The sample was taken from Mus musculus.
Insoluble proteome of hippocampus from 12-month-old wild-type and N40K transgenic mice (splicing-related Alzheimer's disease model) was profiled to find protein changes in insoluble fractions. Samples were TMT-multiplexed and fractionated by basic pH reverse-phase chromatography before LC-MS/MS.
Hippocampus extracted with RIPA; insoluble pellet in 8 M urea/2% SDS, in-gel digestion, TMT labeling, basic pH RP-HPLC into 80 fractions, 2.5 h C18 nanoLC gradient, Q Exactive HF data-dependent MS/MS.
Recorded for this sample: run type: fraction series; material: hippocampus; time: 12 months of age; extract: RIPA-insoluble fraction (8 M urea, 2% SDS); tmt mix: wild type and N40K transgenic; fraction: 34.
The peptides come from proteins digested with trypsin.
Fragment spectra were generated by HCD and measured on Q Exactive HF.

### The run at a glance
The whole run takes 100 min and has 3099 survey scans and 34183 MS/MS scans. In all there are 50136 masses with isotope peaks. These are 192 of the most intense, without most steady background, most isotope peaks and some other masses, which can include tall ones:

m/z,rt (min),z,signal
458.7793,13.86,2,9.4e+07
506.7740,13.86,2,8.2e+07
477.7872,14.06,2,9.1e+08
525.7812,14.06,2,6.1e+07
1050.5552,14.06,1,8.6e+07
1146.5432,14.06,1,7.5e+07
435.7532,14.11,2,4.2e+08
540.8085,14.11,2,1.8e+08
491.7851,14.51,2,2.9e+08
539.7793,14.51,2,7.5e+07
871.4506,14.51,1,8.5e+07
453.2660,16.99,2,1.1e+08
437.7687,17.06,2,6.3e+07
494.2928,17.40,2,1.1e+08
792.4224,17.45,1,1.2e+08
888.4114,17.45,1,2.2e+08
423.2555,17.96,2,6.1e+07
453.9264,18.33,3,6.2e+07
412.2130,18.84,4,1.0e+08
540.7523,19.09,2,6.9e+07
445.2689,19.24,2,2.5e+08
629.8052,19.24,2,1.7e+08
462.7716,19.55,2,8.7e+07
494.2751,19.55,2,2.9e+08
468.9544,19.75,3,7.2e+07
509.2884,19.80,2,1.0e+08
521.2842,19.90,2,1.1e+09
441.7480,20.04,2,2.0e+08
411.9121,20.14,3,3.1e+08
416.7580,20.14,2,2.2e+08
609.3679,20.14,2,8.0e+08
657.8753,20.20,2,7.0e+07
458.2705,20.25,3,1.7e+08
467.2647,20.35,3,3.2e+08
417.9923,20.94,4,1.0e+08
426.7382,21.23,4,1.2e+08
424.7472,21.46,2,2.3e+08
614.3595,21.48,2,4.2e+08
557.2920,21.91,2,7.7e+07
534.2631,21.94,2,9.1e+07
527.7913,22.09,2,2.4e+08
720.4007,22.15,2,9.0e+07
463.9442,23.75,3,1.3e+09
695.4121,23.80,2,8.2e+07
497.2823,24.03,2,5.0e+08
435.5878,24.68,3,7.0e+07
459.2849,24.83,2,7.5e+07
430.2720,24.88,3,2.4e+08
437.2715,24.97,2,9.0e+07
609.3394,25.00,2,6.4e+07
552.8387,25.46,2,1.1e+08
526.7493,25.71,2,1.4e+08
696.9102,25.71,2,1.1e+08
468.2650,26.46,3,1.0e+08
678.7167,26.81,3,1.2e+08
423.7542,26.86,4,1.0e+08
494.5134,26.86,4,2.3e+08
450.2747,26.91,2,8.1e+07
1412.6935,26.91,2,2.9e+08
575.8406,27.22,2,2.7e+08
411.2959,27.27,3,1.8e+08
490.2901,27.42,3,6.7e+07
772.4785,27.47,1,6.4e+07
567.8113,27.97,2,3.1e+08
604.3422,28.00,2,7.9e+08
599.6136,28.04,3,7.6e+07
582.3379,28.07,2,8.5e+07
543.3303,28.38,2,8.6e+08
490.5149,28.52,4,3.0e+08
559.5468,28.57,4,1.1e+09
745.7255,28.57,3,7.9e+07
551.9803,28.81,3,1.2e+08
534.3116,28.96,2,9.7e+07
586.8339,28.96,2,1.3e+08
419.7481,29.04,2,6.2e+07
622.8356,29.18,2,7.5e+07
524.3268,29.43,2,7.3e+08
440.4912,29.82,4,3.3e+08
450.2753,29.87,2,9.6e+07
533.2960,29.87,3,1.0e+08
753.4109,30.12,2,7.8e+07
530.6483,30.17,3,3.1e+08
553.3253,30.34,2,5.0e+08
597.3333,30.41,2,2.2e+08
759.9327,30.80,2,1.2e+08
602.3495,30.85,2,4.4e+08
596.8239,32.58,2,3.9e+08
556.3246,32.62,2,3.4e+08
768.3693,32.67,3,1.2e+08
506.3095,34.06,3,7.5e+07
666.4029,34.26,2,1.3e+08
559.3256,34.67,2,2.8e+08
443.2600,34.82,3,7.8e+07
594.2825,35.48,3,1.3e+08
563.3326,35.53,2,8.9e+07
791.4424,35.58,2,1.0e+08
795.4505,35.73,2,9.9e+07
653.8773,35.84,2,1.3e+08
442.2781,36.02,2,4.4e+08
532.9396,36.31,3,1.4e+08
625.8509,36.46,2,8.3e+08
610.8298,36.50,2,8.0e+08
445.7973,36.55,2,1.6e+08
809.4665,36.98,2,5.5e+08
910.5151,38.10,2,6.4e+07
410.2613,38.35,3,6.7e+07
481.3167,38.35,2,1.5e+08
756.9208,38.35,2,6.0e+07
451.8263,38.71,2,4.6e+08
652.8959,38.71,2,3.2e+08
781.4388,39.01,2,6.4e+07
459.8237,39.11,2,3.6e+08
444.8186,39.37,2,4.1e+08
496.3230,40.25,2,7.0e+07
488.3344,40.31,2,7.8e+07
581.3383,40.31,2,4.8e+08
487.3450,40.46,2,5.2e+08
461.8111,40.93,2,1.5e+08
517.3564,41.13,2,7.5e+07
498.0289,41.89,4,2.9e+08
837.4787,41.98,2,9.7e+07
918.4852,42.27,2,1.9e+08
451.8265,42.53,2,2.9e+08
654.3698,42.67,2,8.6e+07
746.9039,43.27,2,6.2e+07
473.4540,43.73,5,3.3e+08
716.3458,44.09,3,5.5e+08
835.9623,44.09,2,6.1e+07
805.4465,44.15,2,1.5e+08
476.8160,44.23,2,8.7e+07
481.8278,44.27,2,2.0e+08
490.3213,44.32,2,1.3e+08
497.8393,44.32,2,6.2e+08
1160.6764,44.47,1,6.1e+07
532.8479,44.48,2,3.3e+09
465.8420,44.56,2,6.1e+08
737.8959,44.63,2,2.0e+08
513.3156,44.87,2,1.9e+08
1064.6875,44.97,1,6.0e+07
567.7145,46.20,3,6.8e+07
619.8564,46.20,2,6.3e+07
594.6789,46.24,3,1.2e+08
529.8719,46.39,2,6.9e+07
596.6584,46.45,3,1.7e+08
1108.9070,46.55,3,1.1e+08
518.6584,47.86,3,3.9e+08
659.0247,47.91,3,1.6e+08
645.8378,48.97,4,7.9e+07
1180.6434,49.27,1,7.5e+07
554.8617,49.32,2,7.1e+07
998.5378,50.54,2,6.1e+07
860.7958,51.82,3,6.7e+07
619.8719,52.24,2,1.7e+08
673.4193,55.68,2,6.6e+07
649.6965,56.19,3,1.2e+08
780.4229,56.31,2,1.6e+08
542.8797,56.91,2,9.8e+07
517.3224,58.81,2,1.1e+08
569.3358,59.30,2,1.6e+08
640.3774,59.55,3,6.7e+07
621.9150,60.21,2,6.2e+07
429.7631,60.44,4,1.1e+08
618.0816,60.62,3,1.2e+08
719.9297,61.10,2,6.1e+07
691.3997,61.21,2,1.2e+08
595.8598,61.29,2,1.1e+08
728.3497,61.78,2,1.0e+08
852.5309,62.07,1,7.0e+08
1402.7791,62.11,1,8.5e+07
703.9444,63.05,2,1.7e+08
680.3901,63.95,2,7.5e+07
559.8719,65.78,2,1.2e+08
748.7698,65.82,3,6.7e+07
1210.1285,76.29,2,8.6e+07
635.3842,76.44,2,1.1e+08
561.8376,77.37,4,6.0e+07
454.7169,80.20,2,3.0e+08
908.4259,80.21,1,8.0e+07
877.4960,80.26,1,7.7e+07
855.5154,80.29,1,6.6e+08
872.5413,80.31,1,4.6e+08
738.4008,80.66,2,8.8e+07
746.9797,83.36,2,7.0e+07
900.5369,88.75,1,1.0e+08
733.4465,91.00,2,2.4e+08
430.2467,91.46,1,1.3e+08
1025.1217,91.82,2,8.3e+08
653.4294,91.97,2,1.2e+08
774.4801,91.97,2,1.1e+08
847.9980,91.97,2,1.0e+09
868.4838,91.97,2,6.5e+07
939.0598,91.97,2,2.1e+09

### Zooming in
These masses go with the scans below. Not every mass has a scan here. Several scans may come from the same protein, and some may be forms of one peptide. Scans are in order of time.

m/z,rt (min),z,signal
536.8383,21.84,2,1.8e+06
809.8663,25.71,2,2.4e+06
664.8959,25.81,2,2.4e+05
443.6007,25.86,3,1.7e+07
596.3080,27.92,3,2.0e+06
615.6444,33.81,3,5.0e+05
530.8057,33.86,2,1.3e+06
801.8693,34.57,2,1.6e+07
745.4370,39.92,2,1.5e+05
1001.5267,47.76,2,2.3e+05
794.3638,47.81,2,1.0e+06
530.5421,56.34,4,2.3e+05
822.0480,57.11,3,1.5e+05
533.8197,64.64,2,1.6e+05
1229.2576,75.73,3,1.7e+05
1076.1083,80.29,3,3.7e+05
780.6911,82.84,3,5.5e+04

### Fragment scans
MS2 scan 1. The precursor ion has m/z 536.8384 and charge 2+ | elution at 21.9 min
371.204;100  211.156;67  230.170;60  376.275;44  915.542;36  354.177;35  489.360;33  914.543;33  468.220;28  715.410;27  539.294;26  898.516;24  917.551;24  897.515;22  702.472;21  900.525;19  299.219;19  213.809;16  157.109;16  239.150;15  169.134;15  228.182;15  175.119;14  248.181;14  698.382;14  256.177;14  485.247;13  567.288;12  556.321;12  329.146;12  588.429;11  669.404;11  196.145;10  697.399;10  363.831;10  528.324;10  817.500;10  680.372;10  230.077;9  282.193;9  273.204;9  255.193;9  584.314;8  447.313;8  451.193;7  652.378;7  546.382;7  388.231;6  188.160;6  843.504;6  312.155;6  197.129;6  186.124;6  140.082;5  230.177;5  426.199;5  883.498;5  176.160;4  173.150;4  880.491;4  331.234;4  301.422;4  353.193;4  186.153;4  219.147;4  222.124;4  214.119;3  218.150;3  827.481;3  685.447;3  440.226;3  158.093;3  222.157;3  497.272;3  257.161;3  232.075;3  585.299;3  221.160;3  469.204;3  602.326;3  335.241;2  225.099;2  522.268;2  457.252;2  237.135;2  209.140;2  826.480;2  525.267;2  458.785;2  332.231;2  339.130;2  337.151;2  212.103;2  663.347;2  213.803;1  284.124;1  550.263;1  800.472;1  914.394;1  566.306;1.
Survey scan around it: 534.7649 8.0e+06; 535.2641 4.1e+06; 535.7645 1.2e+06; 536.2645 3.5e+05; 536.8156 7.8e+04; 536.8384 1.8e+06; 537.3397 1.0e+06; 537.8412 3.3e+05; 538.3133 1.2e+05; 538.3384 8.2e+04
Proposed peptides:
1) RVDNVLK(+229.16), 99%
Assigned peaks: [(228.18, "a2"), (230.17, "tag ion"), (239.15, "b2-17"), (256.18, "b2"), (329.15, "VDN internal"), (353.19, "b3-18"), (354.18, "b3-17"), (371.20, "b3"), (376.28, "y1"), (457.25, "a4"), (458.79, "y6^2"), (468.22, "b4-17"), (485.25, "b4"), (489.36, "y2"), (528.32, "prec-17^2"), (556.32, "a5"), (566.31, "b5-18"), (567.29, "b5-17"), (584.31, "b5"), (588.43, "y3"), (669.40, "a6"), (680.37, "b6-17"), (685.45, "y4-17"), (697.40, "b6"), (702.47, "y4"), (800.47, "y5-17"), (817.50, "y5")]

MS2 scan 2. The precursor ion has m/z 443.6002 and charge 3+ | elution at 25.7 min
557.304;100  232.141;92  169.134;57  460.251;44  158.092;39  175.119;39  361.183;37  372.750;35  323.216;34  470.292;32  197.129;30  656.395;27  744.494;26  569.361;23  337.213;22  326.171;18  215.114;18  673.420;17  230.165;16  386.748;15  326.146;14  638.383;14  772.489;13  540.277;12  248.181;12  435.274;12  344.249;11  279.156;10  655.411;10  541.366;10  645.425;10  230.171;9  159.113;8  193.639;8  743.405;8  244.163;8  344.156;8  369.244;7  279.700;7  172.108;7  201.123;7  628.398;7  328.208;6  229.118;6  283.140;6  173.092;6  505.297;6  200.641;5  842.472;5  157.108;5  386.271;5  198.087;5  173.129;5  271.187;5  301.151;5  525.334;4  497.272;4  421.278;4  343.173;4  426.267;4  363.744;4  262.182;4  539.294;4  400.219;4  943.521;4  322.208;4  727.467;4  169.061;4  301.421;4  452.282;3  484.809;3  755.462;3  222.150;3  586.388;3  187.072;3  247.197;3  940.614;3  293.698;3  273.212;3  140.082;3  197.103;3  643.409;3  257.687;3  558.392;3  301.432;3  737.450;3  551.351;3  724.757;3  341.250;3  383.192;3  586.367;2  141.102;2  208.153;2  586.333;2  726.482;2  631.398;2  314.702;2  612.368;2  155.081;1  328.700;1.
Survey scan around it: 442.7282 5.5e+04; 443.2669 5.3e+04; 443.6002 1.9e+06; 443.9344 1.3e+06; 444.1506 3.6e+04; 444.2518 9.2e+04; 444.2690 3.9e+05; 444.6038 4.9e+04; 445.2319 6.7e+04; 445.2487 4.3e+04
Proposed peptides:
1) (+229.16)-RTVSVPVEGR, 99%
Assigned peaks: [(157.11, "y1-18"), (158.09, "y1-17"), (169.06, "EG-18 internal"), (169.13, "VP-28 internal"), (173.13, "TV-28 internal"), (175.12, "y1"), (187.07, "EG internal"), (193.64, "b1^2"), (197.13, "VP internal"), (201.12, "TV internal"), (215.11, "y2-17"), (229.12, "VE internal"), (230.17, "tag ion"), (232.14, "y2"), (244.16, "b2^2"), (279.16, "y5^2"), (293.70, "b3^2"), (326.17, "PVE internal"), (328.21, "b4-18^2"), (328.70, "b4-17^2"), (337.21, "b4^2"), (343.17, "y3-18"), (344.16, "y3-17"), (361.18, "y3"), (383.19, "PVEG internal"), (386.27, "b1"), (386.75, "b5^2"), (426.27, "b6-18^2"), (435.27, "b6^2"), (460.25, "y4"), (470.29, "b2-17"), (484.81, "b7^2"), (539.29, "y5-18"), (540.28, "y5-17"), (557.30, "y5"), (558.39, "a3"), (569.36, "b3-17"), (586.39, "b3"), (645.43, "a4"), (655.41, "b4-18"), (656.40, "b4-17"), (673.42, "b4"), (743.41, "y7"), (744.49, "a5"), (755.46, "b5-17"), (772.49, "b5"), (842.47, "y8"), (943.52, "y9")]

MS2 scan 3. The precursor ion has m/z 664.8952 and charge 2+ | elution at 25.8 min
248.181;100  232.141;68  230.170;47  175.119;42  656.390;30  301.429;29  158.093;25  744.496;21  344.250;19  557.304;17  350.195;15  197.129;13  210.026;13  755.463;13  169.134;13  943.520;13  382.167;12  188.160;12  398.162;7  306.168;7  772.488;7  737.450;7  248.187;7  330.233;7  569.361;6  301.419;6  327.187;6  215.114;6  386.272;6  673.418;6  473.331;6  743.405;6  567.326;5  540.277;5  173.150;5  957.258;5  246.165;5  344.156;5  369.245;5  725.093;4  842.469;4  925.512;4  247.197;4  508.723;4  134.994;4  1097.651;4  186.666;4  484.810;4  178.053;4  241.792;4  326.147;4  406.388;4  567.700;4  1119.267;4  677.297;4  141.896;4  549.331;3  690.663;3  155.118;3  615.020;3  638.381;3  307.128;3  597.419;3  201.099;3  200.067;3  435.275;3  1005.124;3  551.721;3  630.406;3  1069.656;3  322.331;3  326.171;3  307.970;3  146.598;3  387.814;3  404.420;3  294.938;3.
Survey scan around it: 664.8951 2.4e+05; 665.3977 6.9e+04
Same neutral mass as scan 2, at another charge and at about the same time. Recurring here: that scan's b6^2, b7^2, y1, y2, y5, y7, y8 and y9.
Proposed peptides:
1) (+229.16)-RTVSVPVEGR, 99%
Assigned peaks: [(158.09, "y1-17"), (175.12, "y1"), (215.11, "y2-17"), (230.17, "tag ion"), (232.14, "y2"), (326.17, "PVE internal"), (344.16, "y3-17"), (386.27, "b1"), (435.28, "b6^2"), (484.81, "b7^2"), (540.28, "y5-17"), (549.33, "b8^2"), (557.30, "y5"), (569.36, "b3-17"), (673.42, "b4"), (743.41, "y7"), (744.50, "a5"), (755.46, "b5-17"), (772.49, "b5"), (842.47, "y8"), (925.51, "y9-18"), (943.52, "y9"), (1069.66, "a8"), (1097.65, "b8")]

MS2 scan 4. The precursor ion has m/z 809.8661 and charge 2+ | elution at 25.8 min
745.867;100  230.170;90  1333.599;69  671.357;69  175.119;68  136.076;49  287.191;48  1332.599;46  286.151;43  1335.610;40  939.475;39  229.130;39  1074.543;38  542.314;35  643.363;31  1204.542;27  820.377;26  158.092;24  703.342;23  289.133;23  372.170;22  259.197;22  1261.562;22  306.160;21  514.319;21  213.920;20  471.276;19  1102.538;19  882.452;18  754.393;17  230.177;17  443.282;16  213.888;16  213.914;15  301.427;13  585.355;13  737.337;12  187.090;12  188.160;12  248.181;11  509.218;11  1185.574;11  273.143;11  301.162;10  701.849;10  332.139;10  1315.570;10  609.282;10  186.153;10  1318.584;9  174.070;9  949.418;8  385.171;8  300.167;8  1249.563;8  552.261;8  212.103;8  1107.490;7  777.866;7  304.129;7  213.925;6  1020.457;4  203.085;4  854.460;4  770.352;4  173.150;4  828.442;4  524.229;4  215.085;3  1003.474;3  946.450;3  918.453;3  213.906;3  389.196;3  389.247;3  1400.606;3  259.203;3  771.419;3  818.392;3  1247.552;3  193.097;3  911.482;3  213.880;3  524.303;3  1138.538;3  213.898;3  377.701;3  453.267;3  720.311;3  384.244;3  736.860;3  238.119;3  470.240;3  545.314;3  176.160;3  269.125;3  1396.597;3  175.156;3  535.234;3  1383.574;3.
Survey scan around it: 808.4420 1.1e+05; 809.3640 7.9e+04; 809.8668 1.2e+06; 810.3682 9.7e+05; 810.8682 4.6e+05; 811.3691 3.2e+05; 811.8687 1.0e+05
Proposed peptides:
1) (+229.16)-GPSAEM(+15.99)QGYM(+15.99)MR, 99%
Assigned peaks: [(136.08, "immonium Y"), (158.09, "y1-17"), (175.12, "y1"), (230.17, "tag ion"), (259.20, "a1"), (287.19, "b1"), (289.13, "y2-17"), (306.16, "y2"), (384.24, "b2"), (385.17, "PSAE internal"), (389.20, "y3-64"), (443.28, "a3"), (453.27, "b3-18"), (471.28, "b3"), (514.32, "a4"), (524.30, "b4-18"), (542.31, "b4"), (552.26, "y4-64"), (609.28, "y5-64"), (643.36, "a5"), (671.36, "b5"), (737.34, "y6-64"), (754.39, "b6-64"), (777.87, "prec-64^2"), (818.39, "b6"), (882.45, "b7-64"), (918.45, "a7"), (939.48, "b8-64"), (946.45, "b7"), (1003.47, "b8"), (1102.54, "b9-64")]

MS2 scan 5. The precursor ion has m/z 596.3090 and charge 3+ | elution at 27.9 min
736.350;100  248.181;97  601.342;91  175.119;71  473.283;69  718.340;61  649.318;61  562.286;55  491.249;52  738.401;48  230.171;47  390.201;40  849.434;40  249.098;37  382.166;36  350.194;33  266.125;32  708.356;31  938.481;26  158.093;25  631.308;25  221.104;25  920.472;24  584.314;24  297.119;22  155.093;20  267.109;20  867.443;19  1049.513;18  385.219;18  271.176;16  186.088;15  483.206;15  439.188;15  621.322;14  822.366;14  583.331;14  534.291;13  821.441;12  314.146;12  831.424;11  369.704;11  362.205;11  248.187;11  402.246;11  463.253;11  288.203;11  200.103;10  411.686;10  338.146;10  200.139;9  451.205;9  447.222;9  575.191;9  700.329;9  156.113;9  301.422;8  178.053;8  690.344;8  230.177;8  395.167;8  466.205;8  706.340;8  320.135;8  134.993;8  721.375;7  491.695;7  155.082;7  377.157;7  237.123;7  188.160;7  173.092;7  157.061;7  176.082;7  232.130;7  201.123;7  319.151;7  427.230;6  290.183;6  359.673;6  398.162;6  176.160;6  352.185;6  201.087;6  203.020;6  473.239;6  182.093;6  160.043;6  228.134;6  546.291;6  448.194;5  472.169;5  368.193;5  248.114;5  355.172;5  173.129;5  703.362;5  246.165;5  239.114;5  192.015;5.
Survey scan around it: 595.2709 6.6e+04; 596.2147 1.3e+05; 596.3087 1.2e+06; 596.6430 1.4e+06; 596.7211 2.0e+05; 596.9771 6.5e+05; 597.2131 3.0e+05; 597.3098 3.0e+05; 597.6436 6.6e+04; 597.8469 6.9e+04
Proposed peptides:
1) (+229.16)-C(+57.02)TASSLAEHQANLR, 99%
Assigned peaks: [(155.08, "TA-18 internal"), (158.09, "y1-17"), (173.09, "TA internal"), (173.13, "SL-28 internal"), (175.12, "y1"), (186.09, "AN internal"), (200.10, "QA internal"), (200.14, "NL-28 internal"), (201.09, "AE internal"), (201.12, "SL internal"), (228.13, "NL internal"), (230.17, "tag ion"), (239.11, "EH-28 internal"), (249.10, "EH-18 internal"), (266.13, "HQ internal"), (267.11, "EH internal"), (271.18, "y2-17"), (288.20, "y2"), (314.15, "QAN internal"), (320.14, "AEH-18 internal"), (338.15, "AEH internal"), (362.21, "a1"), (369.70, "y6^2"), (377.16, "EHQ-18 internal"), (385.22, "y3-17"), (390.20, "b1"), (395.17, "EHQ internal"), (402.25, "y3"), (427.23, "QANL internal"), (451.21, "HQAN internal"), (463.25, "a2"), (466.21, "AEHQ internal"), (473.24, "b2-18"), (473.28, "y4"), (491.25, "b2"), (534.29, "a3"), (562.29, "b3"), (584.31, "y5-17"), (601.34, "y5"), (621.32, "a4"), (631.31, "b4-18"), (649.32, "b4"), (708.36, "a5"), (718.34, "b5-18"), (721.38, "y6-17"), (736.35, "b5"), (738.40, "y6"), (821.44, "a6"), (831.42, "b6-18"), (849.43, "b6"), (867.44, "y7"), (920.47, "b7"), (938.48, "y8"), (1049.51, "b8")]

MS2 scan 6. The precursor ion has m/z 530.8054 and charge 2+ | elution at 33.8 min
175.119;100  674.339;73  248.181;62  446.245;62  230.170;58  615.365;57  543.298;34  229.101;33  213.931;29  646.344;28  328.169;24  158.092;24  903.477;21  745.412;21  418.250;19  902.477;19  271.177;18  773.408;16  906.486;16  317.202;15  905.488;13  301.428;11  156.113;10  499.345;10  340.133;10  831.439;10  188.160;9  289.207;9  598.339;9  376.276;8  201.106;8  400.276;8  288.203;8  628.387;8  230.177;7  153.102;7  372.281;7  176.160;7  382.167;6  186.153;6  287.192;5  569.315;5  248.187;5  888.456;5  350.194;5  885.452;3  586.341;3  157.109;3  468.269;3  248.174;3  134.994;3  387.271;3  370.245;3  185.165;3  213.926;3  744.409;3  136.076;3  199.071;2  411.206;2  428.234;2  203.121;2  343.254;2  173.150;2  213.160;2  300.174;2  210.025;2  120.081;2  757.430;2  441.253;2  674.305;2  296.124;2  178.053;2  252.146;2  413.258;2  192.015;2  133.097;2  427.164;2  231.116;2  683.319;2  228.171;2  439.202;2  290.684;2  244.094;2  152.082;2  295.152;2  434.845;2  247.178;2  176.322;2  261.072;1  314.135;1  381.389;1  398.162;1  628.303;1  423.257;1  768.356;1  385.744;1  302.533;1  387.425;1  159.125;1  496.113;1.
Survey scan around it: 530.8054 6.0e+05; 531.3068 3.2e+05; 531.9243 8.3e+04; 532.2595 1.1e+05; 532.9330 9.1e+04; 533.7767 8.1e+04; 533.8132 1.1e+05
Proposed peptides:
1) (+229.16)-SQ(+0.98)PMVLR, 99%
Assigned peaks: [(157.11, "y1-18"), (158.09, "y1-17"), (175.12, "y1"), (185.17, "VL-28 internal"), (201.11, "PM-28 internal"), (203.12, "MV-28 internal"), (213.16, "VL internal"), (229.10, "PM internal"), (230.17, "tag ion"), (231.12, "MV internal"), (271.18, "y2-17"), (288.20, "y2"), (289.21, "a1"), (317.20, "b1"), (328.17, "PMV internal"), (370.25, "y3-17"), (387.27, "y3"), (418.25, "a2"), (428.23, "b2-18"), (441.25, "PMVL internal"), (446.25, "b2"), (543.30, "b3"), (598.34, "y5-17"), (615.37, "y5"), (646.34, "a4"), (674.34, "b4"), (744.41, "y6"), (745.41, "a5"), (773.41, "b5")]

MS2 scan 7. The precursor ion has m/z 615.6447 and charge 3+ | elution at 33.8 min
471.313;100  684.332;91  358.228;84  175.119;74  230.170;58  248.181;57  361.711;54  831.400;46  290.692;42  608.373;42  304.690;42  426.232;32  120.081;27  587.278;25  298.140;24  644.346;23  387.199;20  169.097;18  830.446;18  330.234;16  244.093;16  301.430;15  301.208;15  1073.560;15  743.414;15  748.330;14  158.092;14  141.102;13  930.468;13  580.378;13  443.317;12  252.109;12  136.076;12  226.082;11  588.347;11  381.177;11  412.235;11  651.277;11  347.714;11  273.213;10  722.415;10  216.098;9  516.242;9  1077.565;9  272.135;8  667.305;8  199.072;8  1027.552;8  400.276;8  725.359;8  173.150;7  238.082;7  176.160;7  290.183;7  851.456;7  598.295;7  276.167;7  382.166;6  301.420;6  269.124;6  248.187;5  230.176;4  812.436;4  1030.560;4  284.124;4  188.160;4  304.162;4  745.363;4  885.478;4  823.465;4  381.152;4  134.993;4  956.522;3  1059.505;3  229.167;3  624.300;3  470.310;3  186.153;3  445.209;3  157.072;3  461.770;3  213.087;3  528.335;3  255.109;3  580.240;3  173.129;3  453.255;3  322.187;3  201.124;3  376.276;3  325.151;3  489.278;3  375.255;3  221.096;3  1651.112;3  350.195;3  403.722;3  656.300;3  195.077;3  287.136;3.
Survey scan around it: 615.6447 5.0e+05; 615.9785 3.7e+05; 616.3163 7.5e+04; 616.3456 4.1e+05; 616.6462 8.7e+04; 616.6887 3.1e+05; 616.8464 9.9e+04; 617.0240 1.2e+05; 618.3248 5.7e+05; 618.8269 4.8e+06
Proposed peptides:
1) (+229.16)-QLHNEVFPAEM(+15.99)ER, 99%
Assigned peaks: [(120.08, "immonium F"), (158.09, "y1-17"), (175.12, "y1"), (230.17, "tag ion"), (287.14, "y2-17"), (298.14, "PAE internal"), (304.16, "y2"), (304.69, "b3^2"), (330.23, "a1"), (358.23, "b1"), (361.71, "b4^2"), (381.15, "HNE internal"), (387.20, "y3-64"), (426.23, "b5^2"), (443.32, "a2"), (445.21, "FPAE internal"), (471.31, "b2"), (516.24, "y4-64"), (580.24, "y4"), (580.38, "a3"), (587.28, "y5-64"), (608.37, "b3"), (651.28, "y5"), (684.33, "y6-64"), (722.42, "b4"), (748.33, "y6"), (823.47, "a5"), (831.40, "y7-64"), (851.46, "b5"), (930.47, "y8-64"), (1059.51, "y9-64")]

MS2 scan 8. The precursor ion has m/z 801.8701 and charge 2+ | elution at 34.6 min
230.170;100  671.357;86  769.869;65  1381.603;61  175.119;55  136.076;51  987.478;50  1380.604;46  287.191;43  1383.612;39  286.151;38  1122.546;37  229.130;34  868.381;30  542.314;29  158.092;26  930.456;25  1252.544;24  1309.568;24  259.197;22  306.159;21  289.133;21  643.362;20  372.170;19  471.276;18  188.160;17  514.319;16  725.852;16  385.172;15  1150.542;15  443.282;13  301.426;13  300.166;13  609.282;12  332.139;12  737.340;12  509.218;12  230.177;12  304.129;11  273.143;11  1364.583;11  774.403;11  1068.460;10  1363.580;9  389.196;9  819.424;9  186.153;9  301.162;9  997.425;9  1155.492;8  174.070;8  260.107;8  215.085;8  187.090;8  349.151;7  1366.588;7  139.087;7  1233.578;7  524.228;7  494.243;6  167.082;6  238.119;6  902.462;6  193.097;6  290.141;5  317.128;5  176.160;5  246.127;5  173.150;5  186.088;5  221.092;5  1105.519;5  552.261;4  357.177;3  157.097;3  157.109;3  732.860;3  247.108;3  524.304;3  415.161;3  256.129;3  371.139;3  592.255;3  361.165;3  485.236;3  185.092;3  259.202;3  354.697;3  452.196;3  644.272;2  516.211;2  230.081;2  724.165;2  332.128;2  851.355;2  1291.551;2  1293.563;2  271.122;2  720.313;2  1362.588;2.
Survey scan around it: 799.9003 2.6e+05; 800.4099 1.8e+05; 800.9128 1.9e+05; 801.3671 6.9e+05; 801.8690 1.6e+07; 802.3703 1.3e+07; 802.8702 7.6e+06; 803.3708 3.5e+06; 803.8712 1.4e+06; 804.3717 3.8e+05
Against scan 4, this peptide measures about 15.99 Da lighter. Shared peaks include scan 4's b1, b3, b4, b5, y1 and y2. Shifted by that mass: that scan's b7 to 930.46, b8 to 987.48.
Proposed peptides:
1) (+229.16)-GPSAEMQGYM(+15.99)MR, 98%
Assigned peaks: [(136.08, "immonium Y"), (157.11, "y1-18"), (158.09, "y1-17"), (175.12, "y1"), (230.17, "tag ion"), (238.12, "PSA-18 internal"), (256.13, "PSA internal"), (259.20, "a1"), (287.19, "b1"), (289.13, "y2-17"), (306.16, "y2"), (317.13, "MQG internal"), (332.13, "AEM internal"), (349.15, "QGY internal"), (385.17, "PSAE internal"), (389.20, "y3-64"), (443.28, "a3"), (471.28, "b3"), (514.32, "a4"), (516.21, "PSAEM internal"), (524.30, "b4-18"), (542.31, "b4"), (552.26, "y4-64"), (609.28, "y5-64"), (643.36, "a5"), (644.27, "PSAEMQ internal"), (671.36, "b5"), (737.34, "y6-64"), (769.87, "prec-64^2"), (868.38, "y7-64"), (902.46, "a7"), (930.46, "b7"), (987.48, "b8"), (997.43, "y8-64"), (1068.46, "y9-64"), (1122.55, "a9"), (1150.54, "b9"), (1155.49, "y10-64"), (1233.58, "b10-64"), (1252.54, "y11-64")]

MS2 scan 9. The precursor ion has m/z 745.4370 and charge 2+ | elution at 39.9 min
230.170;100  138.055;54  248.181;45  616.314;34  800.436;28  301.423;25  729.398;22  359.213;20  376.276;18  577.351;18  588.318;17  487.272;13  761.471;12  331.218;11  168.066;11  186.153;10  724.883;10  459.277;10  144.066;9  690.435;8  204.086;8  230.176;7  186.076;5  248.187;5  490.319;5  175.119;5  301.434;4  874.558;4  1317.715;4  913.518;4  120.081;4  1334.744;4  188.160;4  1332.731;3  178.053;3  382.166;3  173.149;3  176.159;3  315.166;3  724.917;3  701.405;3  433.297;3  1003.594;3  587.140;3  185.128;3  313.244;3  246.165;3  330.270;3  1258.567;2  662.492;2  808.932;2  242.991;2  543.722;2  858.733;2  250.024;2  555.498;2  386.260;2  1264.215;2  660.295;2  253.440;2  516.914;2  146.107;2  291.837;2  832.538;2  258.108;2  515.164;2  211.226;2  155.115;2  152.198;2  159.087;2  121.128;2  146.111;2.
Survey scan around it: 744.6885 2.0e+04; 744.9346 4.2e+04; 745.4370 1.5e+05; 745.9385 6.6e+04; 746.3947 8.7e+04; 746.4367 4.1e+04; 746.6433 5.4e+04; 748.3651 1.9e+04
Proposed peptides:
1) (+229.16)-EQELALSNK(+229.16), 99%
Assigned peaks: [(230.17, "tag ion"), (315.17, "LSN internal"), (331.22, "a1"), (359.21, "b1"), (376.28, "y1"), (459.28, "a2"), (487.27, "b2"), (490.32, "y2"), (577.35, "y3"), (588.32, "a3"), (616.31, "b3"), (690.44, "y4"), (701.41, "a4"), (729.40, "b4"), (761.47, "y5"), (800.44, "b5"), (874.56, "y6"), (913.52, "b6"), (1003.59, "y7")]

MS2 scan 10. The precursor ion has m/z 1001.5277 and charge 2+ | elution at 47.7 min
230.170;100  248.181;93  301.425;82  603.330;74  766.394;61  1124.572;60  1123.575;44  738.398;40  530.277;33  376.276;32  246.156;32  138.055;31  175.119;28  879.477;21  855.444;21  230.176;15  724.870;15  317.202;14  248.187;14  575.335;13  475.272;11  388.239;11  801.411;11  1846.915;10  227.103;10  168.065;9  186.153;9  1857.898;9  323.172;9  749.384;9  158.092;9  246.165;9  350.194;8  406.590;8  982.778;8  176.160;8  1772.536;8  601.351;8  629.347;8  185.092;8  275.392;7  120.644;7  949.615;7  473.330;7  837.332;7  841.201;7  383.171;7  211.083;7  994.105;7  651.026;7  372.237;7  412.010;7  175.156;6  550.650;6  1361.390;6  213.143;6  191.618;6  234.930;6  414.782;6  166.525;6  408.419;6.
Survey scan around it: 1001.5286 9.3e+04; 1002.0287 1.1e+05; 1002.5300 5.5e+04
Proposed peptides:
1) (+229.16)-SASQYIPPQPSIEEAR, 99%
Assigned peaks: [(158.09, "y1-17"), (175.12, "y1"), (230.17, "tag ion"), (246.16, "y2"), (317.20, "b1"), (323.17, "PPQ internal"), (388.24, "b2"), (475.27, "b3"), (575.34, "a4"), (603.33, "b4"), (738.40, "a5"), (766.39, "b5"), (801.41, "y7"), (879.48, "b6"), (1123.58, "y10"), (1124.57, "y10 iso1")]

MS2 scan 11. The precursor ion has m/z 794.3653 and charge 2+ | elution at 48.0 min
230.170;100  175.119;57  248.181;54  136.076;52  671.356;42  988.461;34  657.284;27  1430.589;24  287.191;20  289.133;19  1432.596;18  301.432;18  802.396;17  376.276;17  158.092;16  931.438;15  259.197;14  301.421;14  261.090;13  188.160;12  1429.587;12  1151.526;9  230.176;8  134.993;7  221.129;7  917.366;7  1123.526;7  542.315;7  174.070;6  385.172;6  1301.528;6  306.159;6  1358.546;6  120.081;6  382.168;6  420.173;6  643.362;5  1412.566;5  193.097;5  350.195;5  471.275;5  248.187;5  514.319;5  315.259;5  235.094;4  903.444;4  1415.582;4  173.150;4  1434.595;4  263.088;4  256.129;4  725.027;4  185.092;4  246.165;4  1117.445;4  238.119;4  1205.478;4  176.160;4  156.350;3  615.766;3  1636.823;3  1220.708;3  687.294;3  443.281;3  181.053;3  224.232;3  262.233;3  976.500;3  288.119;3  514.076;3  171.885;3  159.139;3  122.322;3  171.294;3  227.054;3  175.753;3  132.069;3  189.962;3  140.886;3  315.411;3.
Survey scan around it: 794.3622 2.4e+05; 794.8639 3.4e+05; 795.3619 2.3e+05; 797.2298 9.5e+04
Compared with scan 8, this peptide measures about 15.01 Da lighter. Recurring here: that scan's b1, b3, b4, b5, y1 and y2.
Proposed peptides:
1) (+229.16)-GPSAEMQ(+0.98)GYMMR, 99%
Assigned peaks: [(136.08, "immonium Y"), (158.09, "y1-17"), (175.12, "y1"), (185.09, "PS internal"), (230.17, "tag ion"), (235.09, "MM-28 internal"), (238.12, "PSA-18 internal"), (256.13, "PSA internal"), (259.20, "a1"), (261.09, "EM internal"), (263.09, "MM internal"), (287.19, "b1"), (288.12, "SAE internal"), (289.13, "y2-17"), (306.16, "y2"), (385.17, "PSAE internal"), (420.17, "y3-17"), (443.28, "a3"), (471.28, "b3"), (514.32, "a4"), (542.32, "b4"), (643.36, "a5"), (657.28, "y5"), (671.36, "b5"), (802.40, "b6"), (903.44, "a7"), (917.37, "y7"), (931.44, "b7"), (988.46, "b8"), (1117.45, "y9"), (1123.53, "a9"), (1151.53, "b9"), (1301.53, "y11")]

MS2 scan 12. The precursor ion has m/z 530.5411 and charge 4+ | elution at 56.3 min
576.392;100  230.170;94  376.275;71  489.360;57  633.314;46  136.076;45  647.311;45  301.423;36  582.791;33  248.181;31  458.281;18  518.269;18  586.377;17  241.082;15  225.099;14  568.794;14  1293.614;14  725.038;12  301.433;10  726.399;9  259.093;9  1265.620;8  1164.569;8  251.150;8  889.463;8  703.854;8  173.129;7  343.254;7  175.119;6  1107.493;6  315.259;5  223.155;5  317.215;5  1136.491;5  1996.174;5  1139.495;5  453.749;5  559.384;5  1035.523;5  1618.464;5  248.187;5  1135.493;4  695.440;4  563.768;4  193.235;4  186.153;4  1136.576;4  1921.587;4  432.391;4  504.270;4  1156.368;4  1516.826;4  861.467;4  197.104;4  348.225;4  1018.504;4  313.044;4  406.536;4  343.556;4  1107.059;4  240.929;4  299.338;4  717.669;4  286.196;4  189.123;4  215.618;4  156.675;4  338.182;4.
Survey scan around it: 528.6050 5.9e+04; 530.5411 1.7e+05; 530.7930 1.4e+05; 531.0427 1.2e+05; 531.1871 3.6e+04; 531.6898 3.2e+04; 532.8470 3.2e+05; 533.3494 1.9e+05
Proposed peptides:
1) (+229.16)-LDREYEEEIHSLK(+229.16), 99%
Assigned peaks: [(136.08, "immonium Y"), (197.10, "HS-28 internal"), (223.16, "IH-28 internal"), (225.10, "HS internal"), (230.17, "tag ion"), (241.08, "EE-18 internal"), (251.15, "IH internal"), (259.09, "EE internal"), (315.26, "a1"), (338.18, "IHS internal"), (343.25, "b1"), (348.23, "y4-18^2"), (376.28, "y1"), (453.75, "b5^2"), (458.28, "b2"), (489.36, "y2"), (518.27, "b6^2"), (576.39, "y3"), (582.79, "b7^2"), (647.31, "b8^2"), (695.44, "y4-18"), (703.85, "b9^2"), (726.40, "b4-17"), (889.46, "b5-17"), (1018.50, "b6-17"), (1035.52, "b6"), (1136.58, "a7"), (1164.57, "b7"), (1265.62, "a8"), (1293.61, "b8")]

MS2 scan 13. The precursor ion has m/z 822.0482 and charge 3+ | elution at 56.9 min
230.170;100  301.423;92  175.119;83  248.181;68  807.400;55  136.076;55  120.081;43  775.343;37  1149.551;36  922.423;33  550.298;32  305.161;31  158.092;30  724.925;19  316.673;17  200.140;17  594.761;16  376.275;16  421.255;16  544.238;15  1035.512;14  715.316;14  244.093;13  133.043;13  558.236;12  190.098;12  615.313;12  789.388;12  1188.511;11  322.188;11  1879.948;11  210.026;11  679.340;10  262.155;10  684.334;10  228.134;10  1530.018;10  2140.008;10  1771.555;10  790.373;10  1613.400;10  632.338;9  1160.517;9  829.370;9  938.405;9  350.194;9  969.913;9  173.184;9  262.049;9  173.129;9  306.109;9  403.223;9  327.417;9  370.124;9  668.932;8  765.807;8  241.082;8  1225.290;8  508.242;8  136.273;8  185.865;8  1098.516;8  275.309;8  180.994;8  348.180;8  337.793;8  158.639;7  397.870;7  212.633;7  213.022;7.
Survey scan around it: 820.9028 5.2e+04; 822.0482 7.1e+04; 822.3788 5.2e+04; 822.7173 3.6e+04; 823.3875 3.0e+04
Proposed peptides:
1) (+229.16)-MRDC(+57.02)YC(+57.02)TVNLDQEEVFR, 99%
Assigned peaks: [(120.08, "immonium F"), (133.04, "immonium C(cam)"), (136.08, "immonium Y"), (158.09, "y1-17"), (175.12, "y1"), (200.14, "NL-28 internal"), (228.13, "NL internal"), (230.17, "tag ion"), (244.09, "DQ internal"), (305.16, "y2-17"), (316.67, "b3^2"), (322.19, "y2"), (421.26, "y3"), (550.30, "y4"), (558.24, "b6^2"), (615.31, "b3-17"), (632.34, "b3"), (679.34, "y5"), (715.32, "b9^2"), (775.34, "b4-17"), (789.39, "y6-18"), (790.37, "y6-17"), (807.40, "y6"), (829.37, "b11^2"), (922.42, "y7"), (938.41, "b5-17"), (1035.51, "y8"), (1149.55, "y9")]

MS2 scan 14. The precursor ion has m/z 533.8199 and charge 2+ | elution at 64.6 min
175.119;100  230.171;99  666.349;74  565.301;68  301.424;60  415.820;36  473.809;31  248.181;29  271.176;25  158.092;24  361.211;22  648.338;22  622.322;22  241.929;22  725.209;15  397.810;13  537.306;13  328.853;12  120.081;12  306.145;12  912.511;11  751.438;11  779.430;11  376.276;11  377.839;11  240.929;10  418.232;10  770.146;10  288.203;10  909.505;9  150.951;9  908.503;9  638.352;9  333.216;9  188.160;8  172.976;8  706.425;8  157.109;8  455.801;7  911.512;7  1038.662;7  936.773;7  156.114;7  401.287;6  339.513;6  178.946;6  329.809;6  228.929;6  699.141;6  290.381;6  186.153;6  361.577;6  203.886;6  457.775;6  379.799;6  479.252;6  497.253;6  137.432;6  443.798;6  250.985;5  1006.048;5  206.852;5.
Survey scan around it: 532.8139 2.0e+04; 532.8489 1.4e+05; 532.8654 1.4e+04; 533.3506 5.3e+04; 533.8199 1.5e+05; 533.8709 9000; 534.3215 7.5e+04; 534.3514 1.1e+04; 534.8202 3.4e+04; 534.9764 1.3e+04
Proposed peptides:
1) (+229.16)-MGFTILR, 99%
Assigned peaks: [(120.08, "immonium F"), (157.11, "y1-18"), (158.09, "y1-17"), (175.12, "y1"), (230.17, "tag ion"), (271.18, "y2-17"), (288.20, "y2"), (306.15, "GFT internal"), (333.22, "a1"), (361.21, "b1"), (401.29, "y3"), (418.23, "b2"), (537.31, "a3"), (565.30, "b3"), (638.35, "a4"), (648.34, "b4-18"), (666.35, "b4"), (706.43, "y6"), (751.44, "a5"), (779.43, "b5")]

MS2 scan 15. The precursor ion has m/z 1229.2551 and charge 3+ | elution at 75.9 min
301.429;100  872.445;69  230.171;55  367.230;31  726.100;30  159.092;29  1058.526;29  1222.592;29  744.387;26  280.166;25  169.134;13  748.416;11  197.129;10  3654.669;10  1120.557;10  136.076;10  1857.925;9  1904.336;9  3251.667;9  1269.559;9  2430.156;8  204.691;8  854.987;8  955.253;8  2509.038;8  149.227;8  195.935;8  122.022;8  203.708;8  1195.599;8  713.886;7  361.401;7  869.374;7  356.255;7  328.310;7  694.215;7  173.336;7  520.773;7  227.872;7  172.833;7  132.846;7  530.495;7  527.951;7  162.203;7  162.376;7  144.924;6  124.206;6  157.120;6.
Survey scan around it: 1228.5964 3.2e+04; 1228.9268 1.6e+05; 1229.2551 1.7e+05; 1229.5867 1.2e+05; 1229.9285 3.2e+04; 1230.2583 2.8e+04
Proposed peptides:
1) (+229.16)-HFTEQWYPVTLPTGSGGSGGMGSGGGGGSGGGSGGK(+229.16) as its M+2 isotope, 60%
2) another sequence or form, 40%
Assigned peaks: [(136.08, "immonium Y"), (159.09, "immonium W"), (230.17, "tag ion"), (367.23, "b1"), (744.39, "b4"), (748.42, "y7"), (872.45, "b5"), (1058.53, "b6"), (1120.56, "y13"), (1222.59, "prec-18^3")]

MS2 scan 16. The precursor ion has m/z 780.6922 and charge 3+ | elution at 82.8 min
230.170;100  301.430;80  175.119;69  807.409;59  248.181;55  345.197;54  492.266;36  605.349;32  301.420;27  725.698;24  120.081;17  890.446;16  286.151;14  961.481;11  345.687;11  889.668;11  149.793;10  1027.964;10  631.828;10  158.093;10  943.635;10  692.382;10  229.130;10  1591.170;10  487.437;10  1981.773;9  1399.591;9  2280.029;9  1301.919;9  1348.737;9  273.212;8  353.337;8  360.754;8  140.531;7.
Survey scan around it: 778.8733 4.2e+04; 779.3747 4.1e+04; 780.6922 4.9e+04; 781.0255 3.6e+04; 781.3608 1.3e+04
Proposed peptides:
1) (+229.16)-DFLSDM(+15.99)AM(+15.99)SEVDRFMER, 55%
2) (+229.16)-DFLSDM(+15.99)AMSEVDRFM(+15.99)ER, 20%
3) (+229.16)-DFLSDMAM(+15.99)SEVDRFM(+15.99)ER, 10%
4) another sequence or form, 15%
Assigned peaks (best match): [(120.08, "immonium F"), (158.09, "y1-17"), (175.12, "y1"), (230.17, "tag ion"), (286.15, "y2-18"), (345.20, "b1"), (492.27, "b2"), (605.35, "b3"), (692.38, "b4"), (807.41, "b5"), (890.45, "b6-64"), (961.48, "b7-64")]

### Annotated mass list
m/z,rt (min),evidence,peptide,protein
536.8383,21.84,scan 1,RVDNVLK(+229.16),Syngap1
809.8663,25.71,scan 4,(+229.16)-GPSAEM(+15.99)QGYM(+15.99)MR,Syngap1
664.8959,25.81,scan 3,(+229.16)-RTVSVPVEGR,Syngap1
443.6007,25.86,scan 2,(+229.16)-RTVSVPVEGR,Syngap1
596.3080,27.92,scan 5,(+229.16)-C(+57.02)TASSLAEHQANLR,Syngap1
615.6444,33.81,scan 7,(+229.16)-QLHNEVFPAEM(+15.99)ER,Kiaa1549
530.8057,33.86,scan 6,(+229.16)-SQ(+0.98)PMVLR,Syngap1
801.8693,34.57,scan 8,(+229.16)-GPSAEMQGYM(+15.99)MR,Syngap1
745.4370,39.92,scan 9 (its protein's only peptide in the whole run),(+229.16)-EQELALSNK(+229.16),Cfap141 (rests on one peptide)
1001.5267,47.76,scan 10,(+229.16)-SASQYIPPQPSIEEAR,Kiaa1549
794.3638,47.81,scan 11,(+229.16)-GPSAEMQ(+0.98)GYMMR,Syngap1
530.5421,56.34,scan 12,(+229.16)-LDREYEEEIHSLK(+229.16),a variant or close relative of Syngap1
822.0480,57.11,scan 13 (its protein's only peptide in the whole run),(+229.16)-MRDC(+57.02)YC(+57.02)TVNLDQEEVFR,Rasa3 (rests on one peptide)
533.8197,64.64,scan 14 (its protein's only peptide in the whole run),(+229.16)-MGFTILR,Arhgap10 (rests on one peptide)
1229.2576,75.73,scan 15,(+229.16)-HFTEQWYPVTLPTGSGGSGGMGSGGGGGSGGGSGGK(+229.16) as its M+2 isotope (uncertain),"Syngap1, if the peptide is right"
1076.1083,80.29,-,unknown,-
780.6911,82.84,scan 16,(+229.16)-DFLSDM(+15.99)AM(+15.99)SEVDRFMER (site uncertain),Syngap1

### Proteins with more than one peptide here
- Scans 1, 2, 3, 4, 5, 6, 8, 11, 12 and 16: 7 peptides of Ras/Rap GTPase-activating protein SynGAP (Syngap1, F6SEU4) or of its close relatives. Scan 15 may belong here too.
- Scans 7 and 10: 2 peptides of UPF0606 protein KIAA1549 (Kiaa1549, Q68FD9). These scans cover residues 1171-1183 and 1658-1673 of its 1940 residues.